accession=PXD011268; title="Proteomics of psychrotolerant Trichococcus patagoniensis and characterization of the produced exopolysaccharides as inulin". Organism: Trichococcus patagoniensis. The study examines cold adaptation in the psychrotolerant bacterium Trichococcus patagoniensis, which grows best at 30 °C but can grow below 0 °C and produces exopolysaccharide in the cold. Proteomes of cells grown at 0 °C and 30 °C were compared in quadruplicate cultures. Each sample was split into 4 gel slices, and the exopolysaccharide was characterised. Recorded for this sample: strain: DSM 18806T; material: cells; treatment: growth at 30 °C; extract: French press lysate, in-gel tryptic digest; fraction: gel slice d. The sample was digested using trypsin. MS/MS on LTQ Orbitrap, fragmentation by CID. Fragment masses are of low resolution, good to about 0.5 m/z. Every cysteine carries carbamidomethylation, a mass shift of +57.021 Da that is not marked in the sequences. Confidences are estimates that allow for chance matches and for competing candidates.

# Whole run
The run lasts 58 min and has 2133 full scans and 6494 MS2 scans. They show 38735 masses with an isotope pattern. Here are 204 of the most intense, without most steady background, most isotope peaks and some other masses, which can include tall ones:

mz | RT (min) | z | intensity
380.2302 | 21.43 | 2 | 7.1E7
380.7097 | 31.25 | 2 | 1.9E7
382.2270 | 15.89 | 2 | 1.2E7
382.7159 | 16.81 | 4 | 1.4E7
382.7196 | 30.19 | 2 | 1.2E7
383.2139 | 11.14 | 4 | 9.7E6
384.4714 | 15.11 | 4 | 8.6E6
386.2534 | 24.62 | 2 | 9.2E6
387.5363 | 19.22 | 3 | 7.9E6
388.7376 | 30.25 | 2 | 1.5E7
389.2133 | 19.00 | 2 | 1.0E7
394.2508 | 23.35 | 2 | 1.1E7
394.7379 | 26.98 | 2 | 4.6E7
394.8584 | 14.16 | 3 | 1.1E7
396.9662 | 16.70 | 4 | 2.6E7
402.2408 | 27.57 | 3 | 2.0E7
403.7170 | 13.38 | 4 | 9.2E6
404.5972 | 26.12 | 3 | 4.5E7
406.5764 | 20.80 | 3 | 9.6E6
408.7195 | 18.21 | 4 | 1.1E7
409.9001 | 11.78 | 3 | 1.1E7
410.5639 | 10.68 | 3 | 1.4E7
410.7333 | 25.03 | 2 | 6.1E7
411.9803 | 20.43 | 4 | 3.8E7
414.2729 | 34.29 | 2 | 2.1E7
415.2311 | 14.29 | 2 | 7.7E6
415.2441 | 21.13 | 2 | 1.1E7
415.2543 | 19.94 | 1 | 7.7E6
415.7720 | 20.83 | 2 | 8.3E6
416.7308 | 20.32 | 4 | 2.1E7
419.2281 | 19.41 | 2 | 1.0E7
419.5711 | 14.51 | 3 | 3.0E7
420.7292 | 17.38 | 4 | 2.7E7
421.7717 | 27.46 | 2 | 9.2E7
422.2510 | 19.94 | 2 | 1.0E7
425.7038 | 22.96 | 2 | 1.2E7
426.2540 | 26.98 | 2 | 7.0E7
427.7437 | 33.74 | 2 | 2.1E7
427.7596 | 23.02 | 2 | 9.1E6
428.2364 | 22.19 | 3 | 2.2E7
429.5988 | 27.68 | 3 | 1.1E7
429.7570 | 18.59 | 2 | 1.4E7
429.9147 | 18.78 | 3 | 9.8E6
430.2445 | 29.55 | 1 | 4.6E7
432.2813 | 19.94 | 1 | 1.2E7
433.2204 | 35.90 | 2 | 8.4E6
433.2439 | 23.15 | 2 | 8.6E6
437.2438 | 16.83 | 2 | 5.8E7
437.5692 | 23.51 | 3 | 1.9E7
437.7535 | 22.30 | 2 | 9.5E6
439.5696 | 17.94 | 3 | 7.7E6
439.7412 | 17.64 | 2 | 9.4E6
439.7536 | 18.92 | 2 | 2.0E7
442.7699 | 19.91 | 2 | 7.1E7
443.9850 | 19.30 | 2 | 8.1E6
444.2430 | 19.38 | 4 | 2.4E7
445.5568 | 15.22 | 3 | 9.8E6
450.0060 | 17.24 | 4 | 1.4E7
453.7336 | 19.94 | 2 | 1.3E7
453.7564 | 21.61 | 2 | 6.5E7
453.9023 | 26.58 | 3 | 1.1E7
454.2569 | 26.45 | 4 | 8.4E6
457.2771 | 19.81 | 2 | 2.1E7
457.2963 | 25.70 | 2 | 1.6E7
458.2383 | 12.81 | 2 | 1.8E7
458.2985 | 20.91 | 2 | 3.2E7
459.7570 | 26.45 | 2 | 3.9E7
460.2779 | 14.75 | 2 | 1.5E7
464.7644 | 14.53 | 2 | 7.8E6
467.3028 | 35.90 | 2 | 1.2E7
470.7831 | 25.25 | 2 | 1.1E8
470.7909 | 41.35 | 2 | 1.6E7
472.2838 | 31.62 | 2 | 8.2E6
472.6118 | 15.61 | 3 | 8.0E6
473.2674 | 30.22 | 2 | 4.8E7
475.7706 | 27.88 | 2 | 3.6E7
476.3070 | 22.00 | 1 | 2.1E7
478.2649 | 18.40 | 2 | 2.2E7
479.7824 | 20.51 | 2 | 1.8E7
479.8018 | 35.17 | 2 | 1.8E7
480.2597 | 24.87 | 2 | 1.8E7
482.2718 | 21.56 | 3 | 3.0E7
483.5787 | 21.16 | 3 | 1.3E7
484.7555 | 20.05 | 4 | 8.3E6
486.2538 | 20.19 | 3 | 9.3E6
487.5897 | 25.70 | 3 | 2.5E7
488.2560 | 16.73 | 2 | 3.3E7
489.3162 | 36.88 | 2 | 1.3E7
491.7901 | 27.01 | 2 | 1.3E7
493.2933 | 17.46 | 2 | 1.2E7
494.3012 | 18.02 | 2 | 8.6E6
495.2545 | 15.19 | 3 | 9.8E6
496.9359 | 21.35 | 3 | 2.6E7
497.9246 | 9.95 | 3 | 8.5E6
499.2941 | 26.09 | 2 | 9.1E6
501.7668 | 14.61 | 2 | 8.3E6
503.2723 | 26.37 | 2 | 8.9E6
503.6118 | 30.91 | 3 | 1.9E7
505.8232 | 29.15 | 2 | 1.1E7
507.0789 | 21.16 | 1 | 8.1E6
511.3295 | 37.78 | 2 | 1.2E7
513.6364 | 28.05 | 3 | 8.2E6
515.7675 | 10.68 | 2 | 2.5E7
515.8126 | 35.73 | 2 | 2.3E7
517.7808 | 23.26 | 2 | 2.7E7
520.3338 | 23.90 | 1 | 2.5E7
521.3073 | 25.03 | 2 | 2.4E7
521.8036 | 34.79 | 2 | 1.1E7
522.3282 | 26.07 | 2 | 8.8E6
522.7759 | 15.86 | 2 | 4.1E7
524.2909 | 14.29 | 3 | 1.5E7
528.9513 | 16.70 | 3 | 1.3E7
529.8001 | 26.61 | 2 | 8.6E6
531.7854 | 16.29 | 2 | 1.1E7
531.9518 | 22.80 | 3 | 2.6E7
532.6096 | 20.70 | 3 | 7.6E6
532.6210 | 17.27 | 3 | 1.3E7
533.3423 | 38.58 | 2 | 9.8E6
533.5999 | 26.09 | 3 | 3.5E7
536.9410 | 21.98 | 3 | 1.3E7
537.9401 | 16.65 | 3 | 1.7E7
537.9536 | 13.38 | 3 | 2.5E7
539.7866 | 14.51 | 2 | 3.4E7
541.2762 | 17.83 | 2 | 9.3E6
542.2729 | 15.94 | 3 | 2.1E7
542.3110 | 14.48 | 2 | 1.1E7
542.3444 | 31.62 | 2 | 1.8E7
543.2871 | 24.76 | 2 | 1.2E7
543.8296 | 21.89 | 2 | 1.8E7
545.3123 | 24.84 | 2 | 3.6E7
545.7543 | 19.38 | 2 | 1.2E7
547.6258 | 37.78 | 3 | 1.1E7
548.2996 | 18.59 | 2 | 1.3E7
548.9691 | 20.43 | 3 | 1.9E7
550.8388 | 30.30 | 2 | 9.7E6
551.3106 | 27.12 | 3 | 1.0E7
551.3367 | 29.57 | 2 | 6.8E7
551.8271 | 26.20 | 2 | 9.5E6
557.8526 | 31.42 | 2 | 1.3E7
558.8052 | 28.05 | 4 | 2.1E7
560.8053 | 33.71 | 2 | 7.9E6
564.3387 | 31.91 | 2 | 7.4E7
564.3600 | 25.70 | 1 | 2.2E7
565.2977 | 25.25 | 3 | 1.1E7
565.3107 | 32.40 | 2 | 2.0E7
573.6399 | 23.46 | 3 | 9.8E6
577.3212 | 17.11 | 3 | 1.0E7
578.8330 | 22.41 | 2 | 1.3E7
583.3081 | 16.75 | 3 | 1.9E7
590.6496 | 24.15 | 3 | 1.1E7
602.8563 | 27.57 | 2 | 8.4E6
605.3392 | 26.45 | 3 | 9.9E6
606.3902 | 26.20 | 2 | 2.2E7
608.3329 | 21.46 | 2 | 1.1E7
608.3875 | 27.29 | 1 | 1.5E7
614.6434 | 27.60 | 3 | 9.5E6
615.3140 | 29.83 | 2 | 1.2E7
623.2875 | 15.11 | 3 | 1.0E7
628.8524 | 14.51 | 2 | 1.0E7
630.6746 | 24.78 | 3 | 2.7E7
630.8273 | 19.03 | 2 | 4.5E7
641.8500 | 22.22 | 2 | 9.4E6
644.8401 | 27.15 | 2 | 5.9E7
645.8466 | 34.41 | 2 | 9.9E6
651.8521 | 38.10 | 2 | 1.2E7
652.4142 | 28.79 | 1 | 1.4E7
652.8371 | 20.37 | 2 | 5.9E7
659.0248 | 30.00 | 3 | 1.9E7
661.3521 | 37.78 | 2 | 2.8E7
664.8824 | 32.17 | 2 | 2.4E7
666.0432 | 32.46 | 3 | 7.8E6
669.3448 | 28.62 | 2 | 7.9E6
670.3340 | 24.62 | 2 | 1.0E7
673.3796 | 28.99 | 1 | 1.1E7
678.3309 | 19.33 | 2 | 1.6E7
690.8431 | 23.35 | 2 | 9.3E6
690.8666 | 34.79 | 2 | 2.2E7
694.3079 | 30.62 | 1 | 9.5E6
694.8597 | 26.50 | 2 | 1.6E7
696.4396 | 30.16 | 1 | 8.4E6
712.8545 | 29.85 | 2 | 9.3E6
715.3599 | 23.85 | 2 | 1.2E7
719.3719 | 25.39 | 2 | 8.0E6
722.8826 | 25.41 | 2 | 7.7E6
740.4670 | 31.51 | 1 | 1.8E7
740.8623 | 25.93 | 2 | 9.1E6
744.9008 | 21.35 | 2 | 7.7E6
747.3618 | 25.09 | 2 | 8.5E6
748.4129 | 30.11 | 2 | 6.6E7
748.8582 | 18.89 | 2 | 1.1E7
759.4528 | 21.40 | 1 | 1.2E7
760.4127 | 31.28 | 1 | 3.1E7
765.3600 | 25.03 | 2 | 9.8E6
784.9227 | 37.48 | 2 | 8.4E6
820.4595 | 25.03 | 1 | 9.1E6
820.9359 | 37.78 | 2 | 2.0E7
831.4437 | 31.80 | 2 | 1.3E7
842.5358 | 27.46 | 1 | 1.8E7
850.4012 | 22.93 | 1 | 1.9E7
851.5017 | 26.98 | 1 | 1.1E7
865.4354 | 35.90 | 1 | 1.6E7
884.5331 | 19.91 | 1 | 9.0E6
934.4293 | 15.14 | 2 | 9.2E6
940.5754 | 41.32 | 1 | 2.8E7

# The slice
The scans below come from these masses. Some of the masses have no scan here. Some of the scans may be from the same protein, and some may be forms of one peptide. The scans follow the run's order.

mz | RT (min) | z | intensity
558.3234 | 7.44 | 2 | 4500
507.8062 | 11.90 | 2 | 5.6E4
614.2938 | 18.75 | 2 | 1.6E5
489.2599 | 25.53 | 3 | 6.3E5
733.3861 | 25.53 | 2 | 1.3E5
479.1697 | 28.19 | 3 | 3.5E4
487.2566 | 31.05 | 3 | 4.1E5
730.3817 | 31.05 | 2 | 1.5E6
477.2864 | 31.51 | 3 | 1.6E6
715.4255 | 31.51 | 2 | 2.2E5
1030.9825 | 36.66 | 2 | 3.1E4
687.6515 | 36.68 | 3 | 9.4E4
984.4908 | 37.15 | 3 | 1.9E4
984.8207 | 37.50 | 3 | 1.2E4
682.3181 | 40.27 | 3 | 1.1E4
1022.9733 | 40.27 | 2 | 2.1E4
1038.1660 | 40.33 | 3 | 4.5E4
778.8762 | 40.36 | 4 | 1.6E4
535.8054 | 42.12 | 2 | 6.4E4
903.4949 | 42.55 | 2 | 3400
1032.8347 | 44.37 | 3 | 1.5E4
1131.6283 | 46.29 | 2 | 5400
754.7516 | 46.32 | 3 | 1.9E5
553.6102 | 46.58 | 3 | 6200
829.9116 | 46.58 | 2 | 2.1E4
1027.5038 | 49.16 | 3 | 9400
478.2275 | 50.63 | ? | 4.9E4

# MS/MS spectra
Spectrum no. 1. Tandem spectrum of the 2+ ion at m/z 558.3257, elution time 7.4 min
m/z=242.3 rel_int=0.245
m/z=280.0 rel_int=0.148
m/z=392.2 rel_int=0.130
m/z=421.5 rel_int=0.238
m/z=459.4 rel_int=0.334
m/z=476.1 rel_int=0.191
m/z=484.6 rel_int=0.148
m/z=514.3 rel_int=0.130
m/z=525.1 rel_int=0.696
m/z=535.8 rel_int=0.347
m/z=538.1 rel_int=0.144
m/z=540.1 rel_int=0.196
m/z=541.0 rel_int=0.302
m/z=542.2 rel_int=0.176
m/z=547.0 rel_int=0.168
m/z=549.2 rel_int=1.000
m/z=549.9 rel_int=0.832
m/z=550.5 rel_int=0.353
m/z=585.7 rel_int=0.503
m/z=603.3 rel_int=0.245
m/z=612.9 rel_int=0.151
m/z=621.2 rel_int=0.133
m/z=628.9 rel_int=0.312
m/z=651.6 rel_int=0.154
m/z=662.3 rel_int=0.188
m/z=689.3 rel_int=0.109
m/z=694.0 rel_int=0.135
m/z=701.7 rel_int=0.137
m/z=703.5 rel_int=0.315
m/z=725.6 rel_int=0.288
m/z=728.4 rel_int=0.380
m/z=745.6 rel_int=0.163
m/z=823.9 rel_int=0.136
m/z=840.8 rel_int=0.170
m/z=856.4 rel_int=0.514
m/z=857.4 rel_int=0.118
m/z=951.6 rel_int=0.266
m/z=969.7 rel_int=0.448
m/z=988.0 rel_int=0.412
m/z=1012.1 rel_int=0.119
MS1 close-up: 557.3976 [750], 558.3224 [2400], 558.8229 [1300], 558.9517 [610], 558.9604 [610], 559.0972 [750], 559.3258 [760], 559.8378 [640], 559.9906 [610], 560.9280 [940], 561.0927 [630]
Fragment annotation:
| m/z | ion |
|---|---|
| 745.6 | y6 |
| 242.3 | b2 |
| 728.4 | b6 |
| 856.4 | b7 |
| 969.7 | b8 |
| 951.6 | b8-18 |
| 549.2 | p-18^2 |
| 857.4 | b7 13C |
Possible identities:
1. KLENNEKIK [leaning, 75%]
2. anything else [doubtful, 25%]

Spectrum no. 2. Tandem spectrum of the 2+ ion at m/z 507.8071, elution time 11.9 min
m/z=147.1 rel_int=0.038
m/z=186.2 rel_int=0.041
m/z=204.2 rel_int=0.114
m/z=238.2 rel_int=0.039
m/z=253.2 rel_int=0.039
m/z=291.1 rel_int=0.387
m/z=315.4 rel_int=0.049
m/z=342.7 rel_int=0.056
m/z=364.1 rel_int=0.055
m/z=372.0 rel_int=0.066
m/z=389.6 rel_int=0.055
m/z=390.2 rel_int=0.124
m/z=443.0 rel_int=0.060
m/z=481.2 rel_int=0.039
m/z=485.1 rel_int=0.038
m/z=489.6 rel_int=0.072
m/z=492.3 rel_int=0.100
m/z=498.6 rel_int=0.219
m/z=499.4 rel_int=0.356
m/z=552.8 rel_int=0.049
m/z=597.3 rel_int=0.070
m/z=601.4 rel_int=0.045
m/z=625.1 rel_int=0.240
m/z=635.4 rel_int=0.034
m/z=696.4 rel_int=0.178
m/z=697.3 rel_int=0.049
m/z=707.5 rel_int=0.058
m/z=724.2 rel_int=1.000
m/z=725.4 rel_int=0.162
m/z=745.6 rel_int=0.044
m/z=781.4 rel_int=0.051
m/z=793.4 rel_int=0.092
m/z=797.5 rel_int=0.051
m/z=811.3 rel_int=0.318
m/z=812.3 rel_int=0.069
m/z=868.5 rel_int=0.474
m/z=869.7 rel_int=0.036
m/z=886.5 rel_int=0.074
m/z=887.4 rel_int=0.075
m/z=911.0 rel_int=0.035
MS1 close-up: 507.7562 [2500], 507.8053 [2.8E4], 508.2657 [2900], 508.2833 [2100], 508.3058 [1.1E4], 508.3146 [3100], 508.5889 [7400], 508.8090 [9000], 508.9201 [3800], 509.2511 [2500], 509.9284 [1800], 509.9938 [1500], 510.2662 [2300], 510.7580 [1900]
Fragment annotation:
| m/z | ion |
|---|---|
| 147.1 | y1 |
| 204.2 | y2 |
| 291.1 | y3 |
| 390.2 | y4 |
| 625.1 | b5 |
| 724.2 | b6 |
| 811.3 | b7 |
| 868.5 | b8 |
| 186.2 | y2-18 |
| 372.0 | y4-18 |
| 253.2 | b2-17 |
| 707.5 | b6-17 |
| 793.4 | b7-18 |
| 696.4 | a6 |
| 498.6 | p-18^2 |
| 725.4 | b6 13C |
| 812.3 | b7 13C |
| 869.7 | b8 13C |
Possible identities:
1. IRNQLVSGK [confident, 99%]

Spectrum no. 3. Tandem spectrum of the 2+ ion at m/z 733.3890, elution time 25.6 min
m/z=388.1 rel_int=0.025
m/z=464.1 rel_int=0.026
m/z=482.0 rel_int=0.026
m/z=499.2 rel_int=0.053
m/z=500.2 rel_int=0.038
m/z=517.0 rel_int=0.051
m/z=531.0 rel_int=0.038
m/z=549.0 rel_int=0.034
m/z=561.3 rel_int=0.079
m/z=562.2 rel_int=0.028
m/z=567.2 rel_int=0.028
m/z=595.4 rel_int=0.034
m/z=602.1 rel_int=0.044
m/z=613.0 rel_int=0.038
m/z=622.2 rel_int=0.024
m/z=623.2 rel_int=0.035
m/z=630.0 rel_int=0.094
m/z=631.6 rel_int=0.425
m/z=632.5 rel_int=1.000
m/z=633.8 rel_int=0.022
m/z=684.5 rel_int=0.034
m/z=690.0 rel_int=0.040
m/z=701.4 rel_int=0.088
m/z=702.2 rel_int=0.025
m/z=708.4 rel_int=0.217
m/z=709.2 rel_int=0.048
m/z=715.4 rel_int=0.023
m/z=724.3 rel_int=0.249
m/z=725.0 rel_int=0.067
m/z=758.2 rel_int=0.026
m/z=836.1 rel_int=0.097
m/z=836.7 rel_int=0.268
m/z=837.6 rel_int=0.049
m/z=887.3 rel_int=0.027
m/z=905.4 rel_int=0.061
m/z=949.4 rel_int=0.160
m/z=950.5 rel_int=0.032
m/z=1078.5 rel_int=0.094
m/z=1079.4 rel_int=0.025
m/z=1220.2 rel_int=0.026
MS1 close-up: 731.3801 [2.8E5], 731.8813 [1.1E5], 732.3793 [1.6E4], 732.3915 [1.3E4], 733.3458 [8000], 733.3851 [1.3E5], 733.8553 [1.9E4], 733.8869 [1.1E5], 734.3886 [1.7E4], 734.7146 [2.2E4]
Fragment annotation:
| m/z | ion |
|---|---|
| 561.3 | y5 |
| 708.4 | y6 |
| 836.7 | y7 |
| 949.4 | y8 |
| 1078.5 | y9 |
| 632.5 | y11^2 |
| 388.1 | b4 |
| 517.0 | b5 |
| 630.0 | b6 |
| 758.2 | b7 |
| 905.4 | b8 |
| 499.2 | b5-18 |
| 613.0 | b6-17 |
| 887.3 | b8-18 |
| 724.3 | p-18^2 |
| 562.2 | y5 13C |
| 709.2 | y6 13C |
| 837.6 | y7 13C |
| 950.5 | y8 13C |
| 1079.4 | y9 13C |
Possible identities:
1. SDGQEIKFTTIAR [confident, 99%]

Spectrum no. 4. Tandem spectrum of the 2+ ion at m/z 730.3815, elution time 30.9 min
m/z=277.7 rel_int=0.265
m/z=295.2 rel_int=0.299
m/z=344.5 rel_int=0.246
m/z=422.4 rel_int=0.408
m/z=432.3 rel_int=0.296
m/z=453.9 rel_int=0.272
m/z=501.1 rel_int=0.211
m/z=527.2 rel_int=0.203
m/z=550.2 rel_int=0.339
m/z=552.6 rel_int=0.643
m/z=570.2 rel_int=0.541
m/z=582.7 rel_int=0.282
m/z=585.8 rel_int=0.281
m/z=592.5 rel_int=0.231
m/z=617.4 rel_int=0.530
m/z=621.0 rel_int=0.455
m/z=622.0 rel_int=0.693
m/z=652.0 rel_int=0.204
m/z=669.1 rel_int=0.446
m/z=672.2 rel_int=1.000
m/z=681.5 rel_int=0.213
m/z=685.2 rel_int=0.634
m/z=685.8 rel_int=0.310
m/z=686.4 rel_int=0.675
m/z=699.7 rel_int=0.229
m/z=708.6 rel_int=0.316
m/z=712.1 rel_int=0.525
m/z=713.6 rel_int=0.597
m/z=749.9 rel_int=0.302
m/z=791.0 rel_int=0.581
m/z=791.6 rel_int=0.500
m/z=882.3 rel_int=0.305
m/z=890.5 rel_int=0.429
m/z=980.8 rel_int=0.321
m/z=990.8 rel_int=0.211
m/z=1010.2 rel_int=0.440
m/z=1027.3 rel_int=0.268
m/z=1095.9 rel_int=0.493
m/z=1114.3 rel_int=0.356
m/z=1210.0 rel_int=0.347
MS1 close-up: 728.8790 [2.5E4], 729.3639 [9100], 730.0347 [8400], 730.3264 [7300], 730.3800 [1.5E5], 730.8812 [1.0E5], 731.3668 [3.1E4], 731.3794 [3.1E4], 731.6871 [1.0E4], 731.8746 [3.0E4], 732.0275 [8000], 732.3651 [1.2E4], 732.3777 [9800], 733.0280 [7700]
Fragment annotation:
| m/z | ion |
|---|---|
| 617.4 | y6 |
| 791.6 | y8 |
| 890.5 | y9 |
| 570.2 | b5 |
| 669.1 | b6 |
| 1027.3 | b10 |
| 652.0 | b6-17 |
Possible identities:
1. NNDLLVSSALSGNR [fairly confident, 90%]

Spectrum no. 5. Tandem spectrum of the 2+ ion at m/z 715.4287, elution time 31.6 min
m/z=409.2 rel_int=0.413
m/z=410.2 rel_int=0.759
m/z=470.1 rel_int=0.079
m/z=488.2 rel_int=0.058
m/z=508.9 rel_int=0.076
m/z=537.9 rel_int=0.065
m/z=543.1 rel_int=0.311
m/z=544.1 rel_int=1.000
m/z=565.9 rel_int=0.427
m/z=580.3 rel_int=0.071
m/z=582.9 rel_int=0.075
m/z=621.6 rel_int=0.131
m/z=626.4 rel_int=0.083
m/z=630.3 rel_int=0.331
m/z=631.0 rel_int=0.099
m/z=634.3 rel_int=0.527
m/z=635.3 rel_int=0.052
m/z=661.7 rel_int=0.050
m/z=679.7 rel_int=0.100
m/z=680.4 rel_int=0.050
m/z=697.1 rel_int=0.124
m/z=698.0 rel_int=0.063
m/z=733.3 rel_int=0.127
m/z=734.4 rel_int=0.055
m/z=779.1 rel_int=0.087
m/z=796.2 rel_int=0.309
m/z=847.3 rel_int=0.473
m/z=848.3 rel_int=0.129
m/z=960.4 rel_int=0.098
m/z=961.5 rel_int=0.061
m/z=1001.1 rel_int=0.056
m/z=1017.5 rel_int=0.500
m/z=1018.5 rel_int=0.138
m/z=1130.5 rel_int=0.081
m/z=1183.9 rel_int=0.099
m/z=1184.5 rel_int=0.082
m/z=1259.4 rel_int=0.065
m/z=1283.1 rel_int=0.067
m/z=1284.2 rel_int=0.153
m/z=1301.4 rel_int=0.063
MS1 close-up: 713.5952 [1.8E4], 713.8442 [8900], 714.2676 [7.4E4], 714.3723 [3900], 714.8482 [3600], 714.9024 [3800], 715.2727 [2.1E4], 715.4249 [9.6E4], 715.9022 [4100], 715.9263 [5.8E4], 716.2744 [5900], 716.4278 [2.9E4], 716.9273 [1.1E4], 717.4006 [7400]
Fragment annotation:
| m/z | ion |
|---|---|
| 409.2 | y3 |
| 634.3 | y5 |
| 733.3 | y6 |
| 847.3 | y7 |
| 960.4 | y8 |
| 1017.5 | y9 |
| 1130.5 | y10 |
| 565.9 | y10^2 |
| 1259.4 | y11 |
| 630.3 | y11^2 |
| 679.7 | y12^2 |
| 470.1 | b5 |
| 697.1 | b7 |
| 796.2 | b8 |
| 1184.5 | b11 |
| 635.3 | y5 13C |
| 698.0 | b7 13C |
| 734.4 | y6 13C |
| 848.3 | y7 13C |
| 961.5 | y8 13C |
| 1018.5 | y9 13C |
Possible identities:
1. AVELGLNVPKYVK [confident, 99%]

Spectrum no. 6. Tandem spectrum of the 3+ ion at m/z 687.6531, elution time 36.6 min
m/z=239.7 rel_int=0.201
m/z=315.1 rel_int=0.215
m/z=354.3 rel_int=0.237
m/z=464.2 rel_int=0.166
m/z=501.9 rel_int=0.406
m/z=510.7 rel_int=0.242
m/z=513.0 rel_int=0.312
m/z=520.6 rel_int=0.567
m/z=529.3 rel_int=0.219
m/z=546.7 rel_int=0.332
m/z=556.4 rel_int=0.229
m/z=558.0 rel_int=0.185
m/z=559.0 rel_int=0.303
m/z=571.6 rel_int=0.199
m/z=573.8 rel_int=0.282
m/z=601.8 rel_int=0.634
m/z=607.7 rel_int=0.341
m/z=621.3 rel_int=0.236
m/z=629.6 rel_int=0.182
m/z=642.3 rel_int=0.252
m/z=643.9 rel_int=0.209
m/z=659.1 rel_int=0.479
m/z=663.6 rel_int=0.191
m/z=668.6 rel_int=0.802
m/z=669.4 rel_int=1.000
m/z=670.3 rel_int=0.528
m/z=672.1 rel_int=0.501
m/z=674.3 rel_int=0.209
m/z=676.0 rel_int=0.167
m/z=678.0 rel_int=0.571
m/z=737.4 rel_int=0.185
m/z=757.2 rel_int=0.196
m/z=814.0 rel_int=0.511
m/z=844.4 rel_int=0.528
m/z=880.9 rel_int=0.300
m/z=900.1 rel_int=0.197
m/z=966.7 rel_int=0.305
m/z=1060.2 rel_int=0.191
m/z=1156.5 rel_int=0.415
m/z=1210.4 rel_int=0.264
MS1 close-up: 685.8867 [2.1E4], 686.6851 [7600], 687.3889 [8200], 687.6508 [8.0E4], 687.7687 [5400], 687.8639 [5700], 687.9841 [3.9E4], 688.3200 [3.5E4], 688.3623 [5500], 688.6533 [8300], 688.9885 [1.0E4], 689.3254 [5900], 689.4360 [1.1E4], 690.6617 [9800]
Fragment annotation:
| m/z | ion |
|---|---|
| 1060.2 | y10 |
| 966.7 | y19^2 |
| 642.3 | a7 |
Possible identities:
1. QNGTGLVIFAGDDYGM(ox)GSSR [fairly confident, 90%]

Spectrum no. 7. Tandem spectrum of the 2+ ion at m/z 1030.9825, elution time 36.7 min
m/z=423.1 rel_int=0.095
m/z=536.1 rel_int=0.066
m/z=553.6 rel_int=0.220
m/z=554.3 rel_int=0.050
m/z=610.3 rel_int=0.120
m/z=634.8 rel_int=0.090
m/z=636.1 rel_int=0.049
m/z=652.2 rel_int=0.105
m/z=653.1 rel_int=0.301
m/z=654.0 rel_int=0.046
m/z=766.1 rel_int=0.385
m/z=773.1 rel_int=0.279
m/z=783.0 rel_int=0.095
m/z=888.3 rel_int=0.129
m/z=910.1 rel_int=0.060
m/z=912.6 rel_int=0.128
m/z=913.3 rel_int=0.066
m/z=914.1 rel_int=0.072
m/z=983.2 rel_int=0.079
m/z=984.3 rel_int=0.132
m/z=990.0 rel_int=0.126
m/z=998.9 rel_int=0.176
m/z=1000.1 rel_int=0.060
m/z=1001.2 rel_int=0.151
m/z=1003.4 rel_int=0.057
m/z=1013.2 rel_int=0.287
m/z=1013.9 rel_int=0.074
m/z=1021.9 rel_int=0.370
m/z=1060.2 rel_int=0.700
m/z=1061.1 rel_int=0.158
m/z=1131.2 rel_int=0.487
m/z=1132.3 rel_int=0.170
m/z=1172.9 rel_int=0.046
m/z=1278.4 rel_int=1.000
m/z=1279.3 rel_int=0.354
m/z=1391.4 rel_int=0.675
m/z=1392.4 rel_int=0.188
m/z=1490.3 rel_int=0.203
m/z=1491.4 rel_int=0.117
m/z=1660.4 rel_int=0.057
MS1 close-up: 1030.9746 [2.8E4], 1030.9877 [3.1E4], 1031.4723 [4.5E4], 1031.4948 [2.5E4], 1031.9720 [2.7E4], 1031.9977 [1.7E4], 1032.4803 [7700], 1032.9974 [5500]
Fragment annotation:
| m/z | ion |
|---|---|
| 610.3 | y6 |
| 773.1 | y7 |
| 888.3 | y8 |
| 1003.4 | y9 |
| 1060.2 | y10 |
| 1131.2 | y11 |
| 1278.4 | y12 |
| 1391.4 | y13 |
| 1660.4 | y16 |
| 910.1 | y18^2 |
| 783.0 | b8 |
| 1001.2 | b10 |
| 536.1 | y5-17 |
| 652.2 | b7-18 |
| 653.1 | b7-17 |
| 766.1 | b8-17 |
| 912.6 | b9-18 |
| 913.3 | b9-17 |
| 983.2 | b10-18 |
| 984.3 | b10-17 |
| 1490.3 | y14 or b15-18 |
| 1021.9 | p-18^2 |
| 654.0 | b7-17 13C |
| 1061.1 | y10 13C |
| 1132.3 | y11 13C |
| 1279.3 | y12 13C |
| 1392.4 | y13 13C |
Possible identities:
1. QNGTGLVIFAGDDYGM(ox)GSSR [confident, 99%]

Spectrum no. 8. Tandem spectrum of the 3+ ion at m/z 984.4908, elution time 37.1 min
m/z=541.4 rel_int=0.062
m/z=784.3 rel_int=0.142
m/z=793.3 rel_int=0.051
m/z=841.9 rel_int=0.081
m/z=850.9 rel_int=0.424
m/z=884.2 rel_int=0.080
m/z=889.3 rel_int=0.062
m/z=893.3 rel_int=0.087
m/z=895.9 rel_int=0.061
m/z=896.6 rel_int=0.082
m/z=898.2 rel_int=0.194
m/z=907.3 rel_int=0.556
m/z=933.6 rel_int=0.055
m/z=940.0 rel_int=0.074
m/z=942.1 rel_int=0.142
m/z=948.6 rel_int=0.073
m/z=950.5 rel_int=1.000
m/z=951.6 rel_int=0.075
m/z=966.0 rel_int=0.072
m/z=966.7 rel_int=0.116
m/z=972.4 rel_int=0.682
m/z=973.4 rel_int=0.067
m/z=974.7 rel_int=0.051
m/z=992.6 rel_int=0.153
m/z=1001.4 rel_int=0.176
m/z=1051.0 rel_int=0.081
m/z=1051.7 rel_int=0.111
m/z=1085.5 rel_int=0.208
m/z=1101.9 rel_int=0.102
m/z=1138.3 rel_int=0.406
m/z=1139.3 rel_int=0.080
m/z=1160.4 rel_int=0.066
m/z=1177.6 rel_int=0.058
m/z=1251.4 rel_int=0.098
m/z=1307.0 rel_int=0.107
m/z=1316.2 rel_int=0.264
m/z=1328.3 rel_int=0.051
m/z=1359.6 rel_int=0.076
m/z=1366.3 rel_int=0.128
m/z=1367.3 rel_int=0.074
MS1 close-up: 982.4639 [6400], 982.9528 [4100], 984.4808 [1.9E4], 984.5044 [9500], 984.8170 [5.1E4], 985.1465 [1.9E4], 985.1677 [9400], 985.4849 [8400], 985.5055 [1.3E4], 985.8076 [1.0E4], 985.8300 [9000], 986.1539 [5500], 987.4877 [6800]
Fragment annotation:
| m/z | ion |
|---|---|
| 950.5 | y9 |
| 1138.3 | y11 |
| 1251.4 | y12 |
| 1366.3 | y13 |
| 896.6 | y18^2 |
| 940.0 | y19^2 |
| 1160.4 | b11 |
| 1328.3 | b13 |
| 793.3 | b16^2 |
| 850.9 | b17^2 |
| 907.3 | b18^2 |
| 1001.4 | b20^2 |
| 1085.5 | b22^2 |
| 1316.2 | b26^2 |
| 1359.6 | b27^2 |
| 841.9 | b17-18^2 |
| 898.2 | b18-18^2 |
| 992.6 | b20-18^2 |
| 1307.0 | b26-18^2 |
| 784.3 | b16-18^2 or y15^2 |
| 942.1 | b9-18 or b19-18^2 |
| 951.6 | y9 13C |
| 1139.3 | y11 13C |
| 1367.3 | y13 13C |
Possible identities:
1. FGDSVTTDHISPAGSIDISTPAGQYLSSK [fairly confident, 90%]

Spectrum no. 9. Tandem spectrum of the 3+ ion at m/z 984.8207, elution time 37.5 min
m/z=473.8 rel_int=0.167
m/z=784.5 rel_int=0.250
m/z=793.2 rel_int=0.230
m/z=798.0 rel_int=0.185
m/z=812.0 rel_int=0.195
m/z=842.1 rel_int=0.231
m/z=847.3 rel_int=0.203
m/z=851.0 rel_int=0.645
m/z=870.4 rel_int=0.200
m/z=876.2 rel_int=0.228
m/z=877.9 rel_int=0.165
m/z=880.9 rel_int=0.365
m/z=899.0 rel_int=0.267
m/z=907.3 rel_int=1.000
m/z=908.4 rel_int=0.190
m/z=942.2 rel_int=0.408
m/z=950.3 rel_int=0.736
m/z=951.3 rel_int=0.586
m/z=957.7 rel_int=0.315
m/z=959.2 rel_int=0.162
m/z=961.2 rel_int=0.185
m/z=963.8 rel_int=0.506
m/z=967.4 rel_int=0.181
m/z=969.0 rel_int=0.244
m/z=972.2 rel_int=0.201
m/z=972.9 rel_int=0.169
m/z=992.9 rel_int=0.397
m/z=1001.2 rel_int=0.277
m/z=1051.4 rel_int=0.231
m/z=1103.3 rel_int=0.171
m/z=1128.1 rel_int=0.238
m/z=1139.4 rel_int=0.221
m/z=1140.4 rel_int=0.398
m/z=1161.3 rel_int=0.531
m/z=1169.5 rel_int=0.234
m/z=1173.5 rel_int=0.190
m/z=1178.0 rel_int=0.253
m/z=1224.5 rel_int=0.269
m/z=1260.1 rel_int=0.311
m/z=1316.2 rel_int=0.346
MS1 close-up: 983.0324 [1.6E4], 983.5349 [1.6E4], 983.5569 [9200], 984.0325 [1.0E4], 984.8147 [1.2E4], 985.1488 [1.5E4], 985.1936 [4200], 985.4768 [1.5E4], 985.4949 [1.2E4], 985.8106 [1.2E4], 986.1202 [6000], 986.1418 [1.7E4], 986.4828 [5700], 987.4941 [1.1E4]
Fragment annotation:
| m/z | ion |
|---|---|
| 950.3 | y9 |
| 1051.4 | y10 |
| 1173.5 | y23^2 |
| 793.2 | b16^2 |
| 851.0 | b17^2 |
| 907.3 | b18^2 |
| 1178.0 | b24^2 |
| 1260.1 | b25^2 |
| 1316.2 | b26^2 |
| 842.1 | b17-18^2 |
| 942.2 | b19-18^2 or b9-18 |
Possible identities:
1. FGDSVTTDHISPAGSIDISTPAGQYLSSK with an M+1 precursor [fairly confident, 85%]
2. anything else [doubtful, 15%]

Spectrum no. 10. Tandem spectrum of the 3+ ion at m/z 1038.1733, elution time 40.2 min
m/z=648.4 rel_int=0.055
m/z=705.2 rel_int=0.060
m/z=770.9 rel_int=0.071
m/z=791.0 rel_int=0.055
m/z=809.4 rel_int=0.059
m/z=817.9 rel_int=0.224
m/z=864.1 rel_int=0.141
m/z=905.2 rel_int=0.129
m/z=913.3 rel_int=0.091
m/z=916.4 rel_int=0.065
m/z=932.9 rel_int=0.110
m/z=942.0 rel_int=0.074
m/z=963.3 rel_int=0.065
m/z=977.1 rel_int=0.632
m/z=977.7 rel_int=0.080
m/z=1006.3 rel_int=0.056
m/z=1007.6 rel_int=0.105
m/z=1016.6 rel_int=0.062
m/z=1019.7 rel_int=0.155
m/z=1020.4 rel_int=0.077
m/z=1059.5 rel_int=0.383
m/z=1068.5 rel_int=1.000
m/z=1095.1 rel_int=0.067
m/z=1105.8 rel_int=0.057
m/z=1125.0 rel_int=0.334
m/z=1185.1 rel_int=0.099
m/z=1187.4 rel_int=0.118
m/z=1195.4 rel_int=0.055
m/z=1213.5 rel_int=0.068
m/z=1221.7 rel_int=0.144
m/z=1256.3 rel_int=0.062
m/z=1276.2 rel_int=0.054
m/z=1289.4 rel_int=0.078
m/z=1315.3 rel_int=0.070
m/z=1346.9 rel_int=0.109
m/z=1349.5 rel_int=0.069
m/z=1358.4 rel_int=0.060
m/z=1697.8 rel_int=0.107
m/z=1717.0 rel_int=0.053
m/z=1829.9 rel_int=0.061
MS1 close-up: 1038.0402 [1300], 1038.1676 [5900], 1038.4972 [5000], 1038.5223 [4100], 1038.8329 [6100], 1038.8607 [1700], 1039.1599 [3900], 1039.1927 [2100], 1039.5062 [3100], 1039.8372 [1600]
Fragment annotation:
| m/z | ion |
|---|---|
| 705.2 | y7 |
| 905.2 | y9 |
| 963.3 | y18^2 |
| 1019.7 | y19^2 |
| 1068.5 | y20^2 |
| 1125.0 | y21^2 |
| 1276.2 | y24^2 |
| 864.1 | b8 |
| 977.1 | b9 |
| 1187.4 | b11 |
| 1315.3 | b12 |
| 1289.4 | b24^2 |
| 1346.9 | b25^2 |
| 1059.5 | y20-18^2 |
| 1195.4 | b22-18^2 |
| 817.9 | y16^2 or y8 |
Possible identities:
1. SNLVM(ox)M(ox)GVLPLQYQTGQDAESLGLDGSEK [fairly confident, 90%]

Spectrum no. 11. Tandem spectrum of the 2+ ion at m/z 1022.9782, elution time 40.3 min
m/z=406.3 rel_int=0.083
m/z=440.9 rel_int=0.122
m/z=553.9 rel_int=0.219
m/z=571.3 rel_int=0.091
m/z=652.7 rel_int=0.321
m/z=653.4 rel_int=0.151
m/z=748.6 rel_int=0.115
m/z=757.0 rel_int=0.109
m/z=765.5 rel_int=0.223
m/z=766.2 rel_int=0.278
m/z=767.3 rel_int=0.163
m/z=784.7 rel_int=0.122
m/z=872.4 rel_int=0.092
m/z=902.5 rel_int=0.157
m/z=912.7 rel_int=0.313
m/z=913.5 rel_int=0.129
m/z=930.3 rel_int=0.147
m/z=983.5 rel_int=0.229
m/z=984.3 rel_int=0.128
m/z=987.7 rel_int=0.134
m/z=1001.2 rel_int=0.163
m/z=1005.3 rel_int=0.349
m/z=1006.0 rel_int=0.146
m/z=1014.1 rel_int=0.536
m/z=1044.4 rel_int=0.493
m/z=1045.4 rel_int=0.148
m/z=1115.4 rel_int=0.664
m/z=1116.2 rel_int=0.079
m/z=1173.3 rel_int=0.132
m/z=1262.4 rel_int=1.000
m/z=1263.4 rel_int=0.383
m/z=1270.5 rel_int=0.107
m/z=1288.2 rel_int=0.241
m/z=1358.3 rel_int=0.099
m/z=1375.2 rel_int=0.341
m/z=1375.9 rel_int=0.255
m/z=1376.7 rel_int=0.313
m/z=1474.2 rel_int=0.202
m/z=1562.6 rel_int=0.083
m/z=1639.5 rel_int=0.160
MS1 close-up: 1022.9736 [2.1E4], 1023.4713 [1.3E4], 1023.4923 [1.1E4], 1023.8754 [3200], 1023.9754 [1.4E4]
Relative to scan 7, this peptide measures about 16.01 Da lighter. The peaks in common include scan 7's b10. Shifted by that mass: scan 7's y7 to 757.0, y10 to 1044.4, y11 to 1115.4, y12 to 1262.4, y13 to 1375.2.
Fragment annotation:
| m/z | ion |
|---|---|
| 406.3 | y4 |
| 757.0 | y7 |
| 1044.4 | y10 |
| 1115.4 | y11 |
| 1262.4 | y12 |
| 1375.2 | y13 |
| 1474.2 | y14 |
| 571.3 | b6 |
| 930.3 | b9 |
| 1001.2 | b10 |
| 1173.3 | b12 |
| 1288.2 | b13 |
| 1639.5 | b16 |
| 1358.3 | y13-17 |
| 440.9 | b5-17 |
| 766.2 | b8-17 |
| 983.5 | b10-18 |
| 1270.5 | b13-18 |
| 1014.1 | p-18^2 |
| 767.3 | b8-17 13C |
| 1045.4 | y10 13C |
| 1263.4 | y12 13C |
Possible identities:
1. QNGTGLVIFAGDDYGMGSSR [fairly confident, 90%]

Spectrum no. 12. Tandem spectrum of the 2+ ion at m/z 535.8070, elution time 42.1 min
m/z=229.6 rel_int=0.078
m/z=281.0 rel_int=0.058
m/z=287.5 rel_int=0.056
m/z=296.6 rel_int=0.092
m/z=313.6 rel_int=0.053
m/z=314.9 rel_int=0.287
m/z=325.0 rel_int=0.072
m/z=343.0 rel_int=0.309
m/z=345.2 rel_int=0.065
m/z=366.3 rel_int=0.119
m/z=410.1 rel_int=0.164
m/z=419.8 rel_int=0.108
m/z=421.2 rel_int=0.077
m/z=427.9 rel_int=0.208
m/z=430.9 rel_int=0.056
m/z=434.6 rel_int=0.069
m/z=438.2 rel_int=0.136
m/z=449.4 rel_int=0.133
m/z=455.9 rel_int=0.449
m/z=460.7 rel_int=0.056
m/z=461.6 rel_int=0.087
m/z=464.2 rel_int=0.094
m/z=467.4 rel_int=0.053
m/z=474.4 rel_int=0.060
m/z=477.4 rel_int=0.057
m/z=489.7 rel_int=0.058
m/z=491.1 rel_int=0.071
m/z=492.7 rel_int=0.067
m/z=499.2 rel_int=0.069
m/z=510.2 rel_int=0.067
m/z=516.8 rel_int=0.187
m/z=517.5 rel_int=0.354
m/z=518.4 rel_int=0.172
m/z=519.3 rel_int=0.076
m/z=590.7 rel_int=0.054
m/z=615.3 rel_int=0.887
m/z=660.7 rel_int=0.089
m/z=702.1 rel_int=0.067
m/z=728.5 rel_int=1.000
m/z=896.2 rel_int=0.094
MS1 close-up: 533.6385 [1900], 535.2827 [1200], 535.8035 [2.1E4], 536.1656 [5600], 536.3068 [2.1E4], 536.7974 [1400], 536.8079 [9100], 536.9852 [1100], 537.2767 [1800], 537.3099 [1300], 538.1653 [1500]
Fragment annotation:
| m/z | ion |
|---|---|
| 615.3 | y5 |
| 728.5 | y6 |
| 421.2 | y7^2 |
| 343.0 | b4 |
| 455.9 | b5 |
| 896.2 | b9 |
| 325.0 | b4-18 |
| 438.2 | b5-18 |
| 314.9 | a4 |
Possible identities:
1. N(deam)GGILPMVIR [confident, 98%]

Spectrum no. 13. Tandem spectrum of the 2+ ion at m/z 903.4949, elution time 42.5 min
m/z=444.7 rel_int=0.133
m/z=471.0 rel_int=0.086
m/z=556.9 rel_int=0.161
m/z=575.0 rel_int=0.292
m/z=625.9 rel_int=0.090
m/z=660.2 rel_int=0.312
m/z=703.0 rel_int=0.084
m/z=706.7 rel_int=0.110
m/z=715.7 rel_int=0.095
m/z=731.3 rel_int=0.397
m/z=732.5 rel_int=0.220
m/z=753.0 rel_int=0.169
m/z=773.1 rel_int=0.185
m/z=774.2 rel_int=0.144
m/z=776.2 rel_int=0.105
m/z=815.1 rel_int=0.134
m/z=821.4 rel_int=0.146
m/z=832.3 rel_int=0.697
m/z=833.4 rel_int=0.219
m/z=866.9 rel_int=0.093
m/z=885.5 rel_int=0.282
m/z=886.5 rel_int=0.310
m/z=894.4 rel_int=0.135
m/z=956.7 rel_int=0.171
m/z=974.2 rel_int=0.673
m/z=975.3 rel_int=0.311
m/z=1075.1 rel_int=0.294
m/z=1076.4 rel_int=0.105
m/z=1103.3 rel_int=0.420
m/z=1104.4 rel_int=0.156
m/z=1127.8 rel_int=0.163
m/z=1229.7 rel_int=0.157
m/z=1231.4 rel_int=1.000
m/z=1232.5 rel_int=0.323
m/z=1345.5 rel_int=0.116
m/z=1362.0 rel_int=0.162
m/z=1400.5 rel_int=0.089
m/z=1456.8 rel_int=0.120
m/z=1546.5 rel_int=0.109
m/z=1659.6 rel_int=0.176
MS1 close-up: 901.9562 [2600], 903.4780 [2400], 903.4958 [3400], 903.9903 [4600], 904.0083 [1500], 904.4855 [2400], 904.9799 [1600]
Fragment annotation:
| m/z | ion |
|---|---|
| 660.2 | y6 |
| 731.3 | y7 |
| 832.3 | y8 |
| 1103.3 | y11 |
| 1231.4 | y12 |
| 773.1 | y15^2 |
| 575.0 | b5 |
| 703.0 | b6 |
| 1075.1 | b10 |
| 1546.5 | b15 |
| 1659.6 | b16 |
| 444.7 | b4-17 |
| 556.9 | b5-18 |
| 815.1 | b7-17 |
| 1345.5 | b13-17 |
| 974.2 | y10 or b9 |
| 894.4 | p-18^2 |
| 833.4 | y8 13C |
| 1104.4 | y11 13C |
| 1232.5 | y12 13C |
Possible identities:
1. FINSLQEAATATDLALK [confident, 99%]

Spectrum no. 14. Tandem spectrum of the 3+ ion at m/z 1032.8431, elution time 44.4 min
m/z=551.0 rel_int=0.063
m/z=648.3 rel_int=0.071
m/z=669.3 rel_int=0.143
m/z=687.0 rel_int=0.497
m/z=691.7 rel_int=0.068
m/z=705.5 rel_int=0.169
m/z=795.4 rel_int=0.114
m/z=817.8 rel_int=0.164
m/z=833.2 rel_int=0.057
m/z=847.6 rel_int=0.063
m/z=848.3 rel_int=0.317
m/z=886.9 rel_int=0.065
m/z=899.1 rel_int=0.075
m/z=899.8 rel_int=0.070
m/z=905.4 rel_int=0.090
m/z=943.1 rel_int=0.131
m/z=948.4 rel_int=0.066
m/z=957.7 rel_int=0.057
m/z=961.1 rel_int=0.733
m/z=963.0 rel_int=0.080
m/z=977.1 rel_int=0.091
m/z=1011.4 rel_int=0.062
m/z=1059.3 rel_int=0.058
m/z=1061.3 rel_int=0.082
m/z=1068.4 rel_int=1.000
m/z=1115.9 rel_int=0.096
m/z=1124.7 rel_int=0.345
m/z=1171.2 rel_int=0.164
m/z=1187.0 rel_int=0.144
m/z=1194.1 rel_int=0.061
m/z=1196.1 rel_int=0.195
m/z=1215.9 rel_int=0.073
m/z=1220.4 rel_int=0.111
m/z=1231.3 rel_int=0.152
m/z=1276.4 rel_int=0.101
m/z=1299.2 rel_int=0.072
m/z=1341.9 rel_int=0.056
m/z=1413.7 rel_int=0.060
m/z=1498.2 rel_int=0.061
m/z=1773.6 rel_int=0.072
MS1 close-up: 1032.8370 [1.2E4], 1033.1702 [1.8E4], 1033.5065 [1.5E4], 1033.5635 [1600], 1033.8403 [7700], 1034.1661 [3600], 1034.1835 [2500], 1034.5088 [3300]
Against scan 10, the neutral mass is about 15.99 Da lighter. Recurring here: that scan's y7, y9, y18^2, y20^2, y21^2 and y24^2. Moved by the same mass: scan 10's b8 to 848.3, b9 to 961.1.
Fragment annotation:
| m/z | ion |
|---|---|
| 648.3 | y6 |
| 705.5 | y7 |
| 905.4 | y9 |
| 1220.4 | y12 |
| 817.8 | y16^2 |
| 899.1 | y17^2 |
| 963.0 | y18^2 |
| 1068.4 | y20^2 |
| 1124.7 | y21^2 |
| 1276.4 | y24^2 |
| 1341.9 | y25^2 |
| 848.3 | b8 |
| 961.1 | b9 |
| 1115.9 | y21-18^2 |
| 1194.1 | y23-18^2 |
| 1215.9 | b23-18^2 |
Possible identities:
1. SNLVMM(ox)GVLPLQYQTGQDAESLGLDGSEK [tentative, 55%]
2. SNLVM(ox)MGVLPLQYQTGQDAESLGLDGSEK [doubtful, 30%]
The doubt is over which residue is modified.

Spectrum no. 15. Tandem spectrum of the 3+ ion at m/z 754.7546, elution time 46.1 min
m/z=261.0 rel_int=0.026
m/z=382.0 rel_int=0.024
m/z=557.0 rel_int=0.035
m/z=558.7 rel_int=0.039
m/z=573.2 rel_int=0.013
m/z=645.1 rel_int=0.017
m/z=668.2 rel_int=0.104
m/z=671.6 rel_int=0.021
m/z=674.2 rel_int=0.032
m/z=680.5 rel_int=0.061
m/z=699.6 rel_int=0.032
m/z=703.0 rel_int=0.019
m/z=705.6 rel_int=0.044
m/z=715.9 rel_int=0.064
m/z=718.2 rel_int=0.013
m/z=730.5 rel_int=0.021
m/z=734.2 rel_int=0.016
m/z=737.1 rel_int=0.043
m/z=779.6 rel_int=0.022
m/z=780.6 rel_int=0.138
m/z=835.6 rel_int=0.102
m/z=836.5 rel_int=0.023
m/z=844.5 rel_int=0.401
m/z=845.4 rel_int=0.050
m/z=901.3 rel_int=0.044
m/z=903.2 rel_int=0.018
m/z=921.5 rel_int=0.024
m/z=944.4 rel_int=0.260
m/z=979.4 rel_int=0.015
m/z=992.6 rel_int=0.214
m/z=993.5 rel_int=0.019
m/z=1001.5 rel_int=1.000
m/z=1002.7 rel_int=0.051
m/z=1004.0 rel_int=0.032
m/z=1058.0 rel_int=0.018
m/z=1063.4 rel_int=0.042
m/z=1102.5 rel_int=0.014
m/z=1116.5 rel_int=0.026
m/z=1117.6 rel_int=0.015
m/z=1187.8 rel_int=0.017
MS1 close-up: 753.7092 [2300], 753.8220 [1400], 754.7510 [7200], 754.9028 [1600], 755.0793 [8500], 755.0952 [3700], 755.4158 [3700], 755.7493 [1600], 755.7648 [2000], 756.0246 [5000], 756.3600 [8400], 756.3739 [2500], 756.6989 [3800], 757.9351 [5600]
Fragment annotation:
| m/z | ion |
|---|---|
| 1116.5 | y10 |
| 558.7 | y10^2 |
| 680.5 | y13^2 |
| 715.9 | y14^2 |
| 780.6 | y15^2 |
| 844.5 | y16^2 |
| 901.3 | y17^2 |
| 1001.5 | y19^2 |
| 668.2 | y19^3 |
| 261.0 | b2 |
| 671.6 | y13-18^2 |
| 835.6 | y16-18^2 |
| 992.6 | y19-18^2 |
| 944.4 | b18^2 or y18^2 |
| 1117.6 | y10 13C |
Possible identities:
1. FINSLQEAATATDLALKVTQK [confident, 99%]

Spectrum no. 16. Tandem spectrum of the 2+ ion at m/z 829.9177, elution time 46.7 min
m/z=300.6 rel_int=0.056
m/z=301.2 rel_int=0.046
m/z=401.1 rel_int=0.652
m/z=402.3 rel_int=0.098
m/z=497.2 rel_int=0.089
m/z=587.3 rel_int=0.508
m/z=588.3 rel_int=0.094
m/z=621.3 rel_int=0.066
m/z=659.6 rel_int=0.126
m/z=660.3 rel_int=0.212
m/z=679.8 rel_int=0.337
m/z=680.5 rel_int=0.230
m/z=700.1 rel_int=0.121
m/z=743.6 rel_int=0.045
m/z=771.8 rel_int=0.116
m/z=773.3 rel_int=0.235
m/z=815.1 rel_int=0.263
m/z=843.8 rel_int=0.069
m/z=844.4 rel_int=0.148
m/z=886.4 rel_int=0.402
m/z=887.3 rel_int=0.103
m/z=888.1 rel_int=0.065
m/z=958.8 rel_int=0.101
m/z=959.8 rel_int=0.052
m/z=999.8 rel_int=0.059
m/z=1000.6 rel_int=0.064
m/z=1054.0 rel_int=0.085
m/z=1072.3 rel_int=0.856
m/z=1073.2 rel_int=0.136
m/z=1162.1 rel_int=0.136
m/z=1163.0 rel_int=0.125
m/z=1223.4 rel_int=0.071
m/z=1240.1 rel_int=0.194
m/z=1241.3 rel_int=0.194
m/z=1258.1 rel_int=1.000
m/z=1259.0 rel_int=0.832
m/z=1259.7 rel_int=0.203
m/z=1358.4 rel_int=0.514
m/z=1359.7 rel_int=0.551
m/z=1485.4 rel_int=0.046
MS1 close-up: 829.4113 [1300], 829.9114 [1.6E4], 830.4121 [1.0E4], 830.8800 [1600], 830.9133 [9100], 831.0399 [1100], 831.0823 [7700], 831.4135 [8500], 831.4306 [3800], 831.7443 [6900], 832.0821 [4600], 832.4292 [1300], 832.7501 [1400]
Fragment annotation:
| m/z | ion |
|---|---|
| 401.1 | y3 |
| 587.3 | y4 |
| 700.1 | y5 |
| 815.1 | y6 |
| 886.4 | y7 |
| 1358.4 | y11 |
| 679.8 | y11^2 |
| 301.2 | b3 |
| 497.2 | b5 |
| 660.3 | b6 |
| 773.3 | b7 |
| 844.4 | b8 |
| 1072.3 | b10 |
| 588.3 | y4 13C |
| 887.3 | y7 13C |
| 1073.2 | b10 13C |
Possible identities:
1. DGQPVYLADLWPER [confident, 99%]

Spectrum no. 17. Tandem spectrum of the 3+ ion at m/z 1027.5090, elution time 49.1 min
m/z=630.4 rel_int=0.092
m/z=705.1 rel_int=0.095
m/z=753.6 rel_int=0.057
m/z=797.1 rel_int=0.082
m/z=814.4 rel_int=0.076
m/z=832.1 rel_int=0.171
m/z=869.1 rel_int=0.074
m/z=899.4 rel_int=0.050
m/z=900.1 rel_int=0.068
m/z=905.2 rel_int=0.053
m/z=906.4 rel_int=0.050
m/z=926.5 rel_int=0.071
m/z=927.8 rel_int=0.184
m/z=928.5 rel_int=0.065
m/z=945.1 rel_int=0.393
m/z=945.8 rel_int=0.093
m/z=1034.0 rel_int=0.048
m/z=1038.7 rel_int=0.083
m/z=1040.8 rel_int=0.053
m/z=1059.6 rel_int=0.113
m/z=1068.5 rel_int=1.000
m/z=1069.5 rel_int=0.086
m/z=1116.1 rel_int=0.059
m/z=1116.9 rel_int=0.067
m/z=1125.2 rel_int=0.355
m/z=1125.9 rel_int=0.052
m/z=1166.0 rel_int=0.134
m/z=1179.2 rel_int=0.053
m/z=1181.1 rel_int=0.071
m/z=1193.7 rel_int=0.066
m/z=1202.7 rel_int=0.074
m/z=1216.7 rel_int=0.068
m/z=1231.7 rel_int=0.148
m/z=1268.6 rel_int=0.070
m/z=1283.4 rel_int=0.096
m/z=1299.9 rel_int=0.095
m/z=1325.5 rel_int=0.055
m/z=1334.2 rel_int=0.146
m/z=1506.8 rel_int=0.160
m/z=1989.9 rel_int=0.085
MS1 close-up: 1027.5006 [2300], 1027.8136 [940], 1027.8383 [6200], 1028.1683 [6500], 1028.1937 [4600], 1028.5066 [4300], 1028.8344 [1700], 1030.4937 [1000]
Compared with scan 10, the neutral mass is about 31.99 Da lighter. Recurring here: scan 10's y7, y9, y20^2 and y21^2. Shifted by that mass: that scan's b8 to 832.1, b9 to 945.1, b12 to 1283.4.
Fragment annotation:
| m/z | ion |
|---|---|
| 705.1 | y7 |
| 905.2 | y9 |
| 1034.0 | y10 |
| 753.6 | y15^2 |
| 899.4 | y17^2 |
| 1068.5 | y20^2 |
| 1125.2 | y21^2 |
| 1202.7 | y23^2 |
| 1268.6 | y24^2 |
| 1334.2 | y25^2 |
| 832.1 | b8 |
| 945.1 | b9 |
| 1283.4 | b12 |
| 1216.7 | b23^2 |
| 1116.1 | y21-18^2 |
| 814.4 | b8-18 |
| 1179.2 | b22-18^2 |
| 1059.6 | y20-18^2 or y20-17^2 |
| 1166.0 | y22-17^2 or y22-18^2 |
Possible identities:
1. SNLVMMGVLPLQYQTGQDAESLGLDGSEK [fairly confident, 90%]

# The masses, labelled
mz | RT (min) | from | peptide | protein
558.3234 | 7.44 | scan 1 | KLENNEKIK (uncertain) | Aconitate hydratase (A0A2T5IRD3), if the peptide is right
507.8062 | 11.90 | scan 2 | IRNQLVSGK | Aconitate hydratase (A0A2T5IRD3)
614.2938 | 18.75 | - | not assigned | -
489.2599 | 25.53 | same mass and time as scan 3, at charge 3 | SDGQEIKFTTIAR | Aconitate hydratase (A0A2T5IRD3)
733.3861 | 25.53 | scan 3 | SDGQEIKFTTIAR | Aconitate hydratase (A0A2T5IRD3)
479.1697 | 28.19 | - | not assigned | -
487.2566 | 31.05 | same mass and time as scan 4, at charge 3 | NNDLLVSSALSGNR | Aconitate hydratase (A0A2T5IRD3)
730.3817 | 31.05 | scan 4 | NNDLLVSSALSGNR | Aconitate hydratase (A0A2T5IRD3)
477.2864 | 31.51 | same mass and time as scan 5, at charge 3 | AVELGLNVPKYVK | Aconitate hydratase (A0A2T5IRD3)
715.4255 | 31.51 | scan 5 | AVELGLNVPKYVK | Aconitate hydratase (A0A2T5IRD3)
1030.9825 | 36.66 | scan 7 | QNGTGLVIFAGDDYGM(ox)GSSR | Aconitate hydratase (A0A2T5IRD3)
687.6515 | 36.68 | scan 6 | QNGTGLVIFAGDDYGM(ox)GSSR | Aconitate hydratase (A0A2T5IRD3)
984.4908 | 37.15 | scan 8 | FGDSVTTDHISPAGSIDISTPAGQYLSSK | Aconitate hydratase (A0A2T5IRD3)
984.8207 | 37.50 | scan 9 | FGDSVTTDHISPAGSIDISTPAGQYLSSK with an M+1 precursor | Aconitate hydratase (A0A2T5IRD3)
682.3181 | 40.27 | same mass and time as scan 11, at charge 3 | QNGTGLVIFAGDDYGMGSSR | Aconitate hydratase (A0A2T5IRD3)
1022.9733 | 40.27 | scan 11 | QNGTGLVIFAGDDYGMGSSR | Aconitate hydratase (A0A2T5IRD3)
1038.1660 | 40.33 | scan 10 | SNLVM(ox)M(ox)GVLPLQYQTGQDAESLGLDGSEK | Aconitate hydratase (A0A2T5IRD3)
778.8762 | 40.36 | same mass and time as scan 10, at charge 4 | SNLVM(ox)M(ox)GVLPLQYQTGQDAESLGLDGSEK | Aconitate hydratase (A0A2T5IRD3)
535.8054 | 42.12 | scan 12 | N(deam)GGILPMVIR | Aconitate hydratase (A0A2T5IRD3)
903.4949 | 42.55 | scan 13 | FINSLQEAATATDLALK | Aconitate hydratase (A0A2T5IRD3)
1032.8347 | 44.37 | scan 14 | SNLVMM(ox)GVLPLQYQTGQDAESLGLDGSEK (site uncertain) | Aconitate hydratase (A0A2T5IRD3)
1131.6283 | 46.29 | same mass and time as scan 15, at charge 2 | FINSLQEAATATDLALKVTQK | Aconitate hydratase (A0A2T5IRD3)
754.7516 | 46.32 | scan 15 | FINSLQEAATATDLALKVTQK | Aconitate hydratase (A0A2T5IRD3)
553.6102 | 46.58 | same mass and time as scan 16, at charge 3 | DGQPVYLADLWPER | Aconitate hydratase (A0A2T5IRD3)
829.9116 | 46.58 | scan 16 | DGQPVYLADLWPER | Aconitate hydratase (A0A2T5IRD3)
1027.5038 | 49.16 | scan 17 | SNLVMMGVLPLQYQTGQDAESLGLDGSEK | Aconitate hydratase (A0A2T5IRD3)
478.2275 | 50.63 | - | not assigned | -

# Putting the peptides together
- Scans 2, 3, 4, 5, 6, 7, 8, 9, 10, 11, 12, 13, 14, 15, 16 and 17: 11 peptides of Aconitate hydratase (C8U37_101223, A0A2T5IRD3). These scans cover residues 255-275, 462-474, 529-542, 586-599, 677-705, 735-743, 768-787, 813-841, 863-875 and 887-896 of its 903 residues. Scan 1 may belong here too.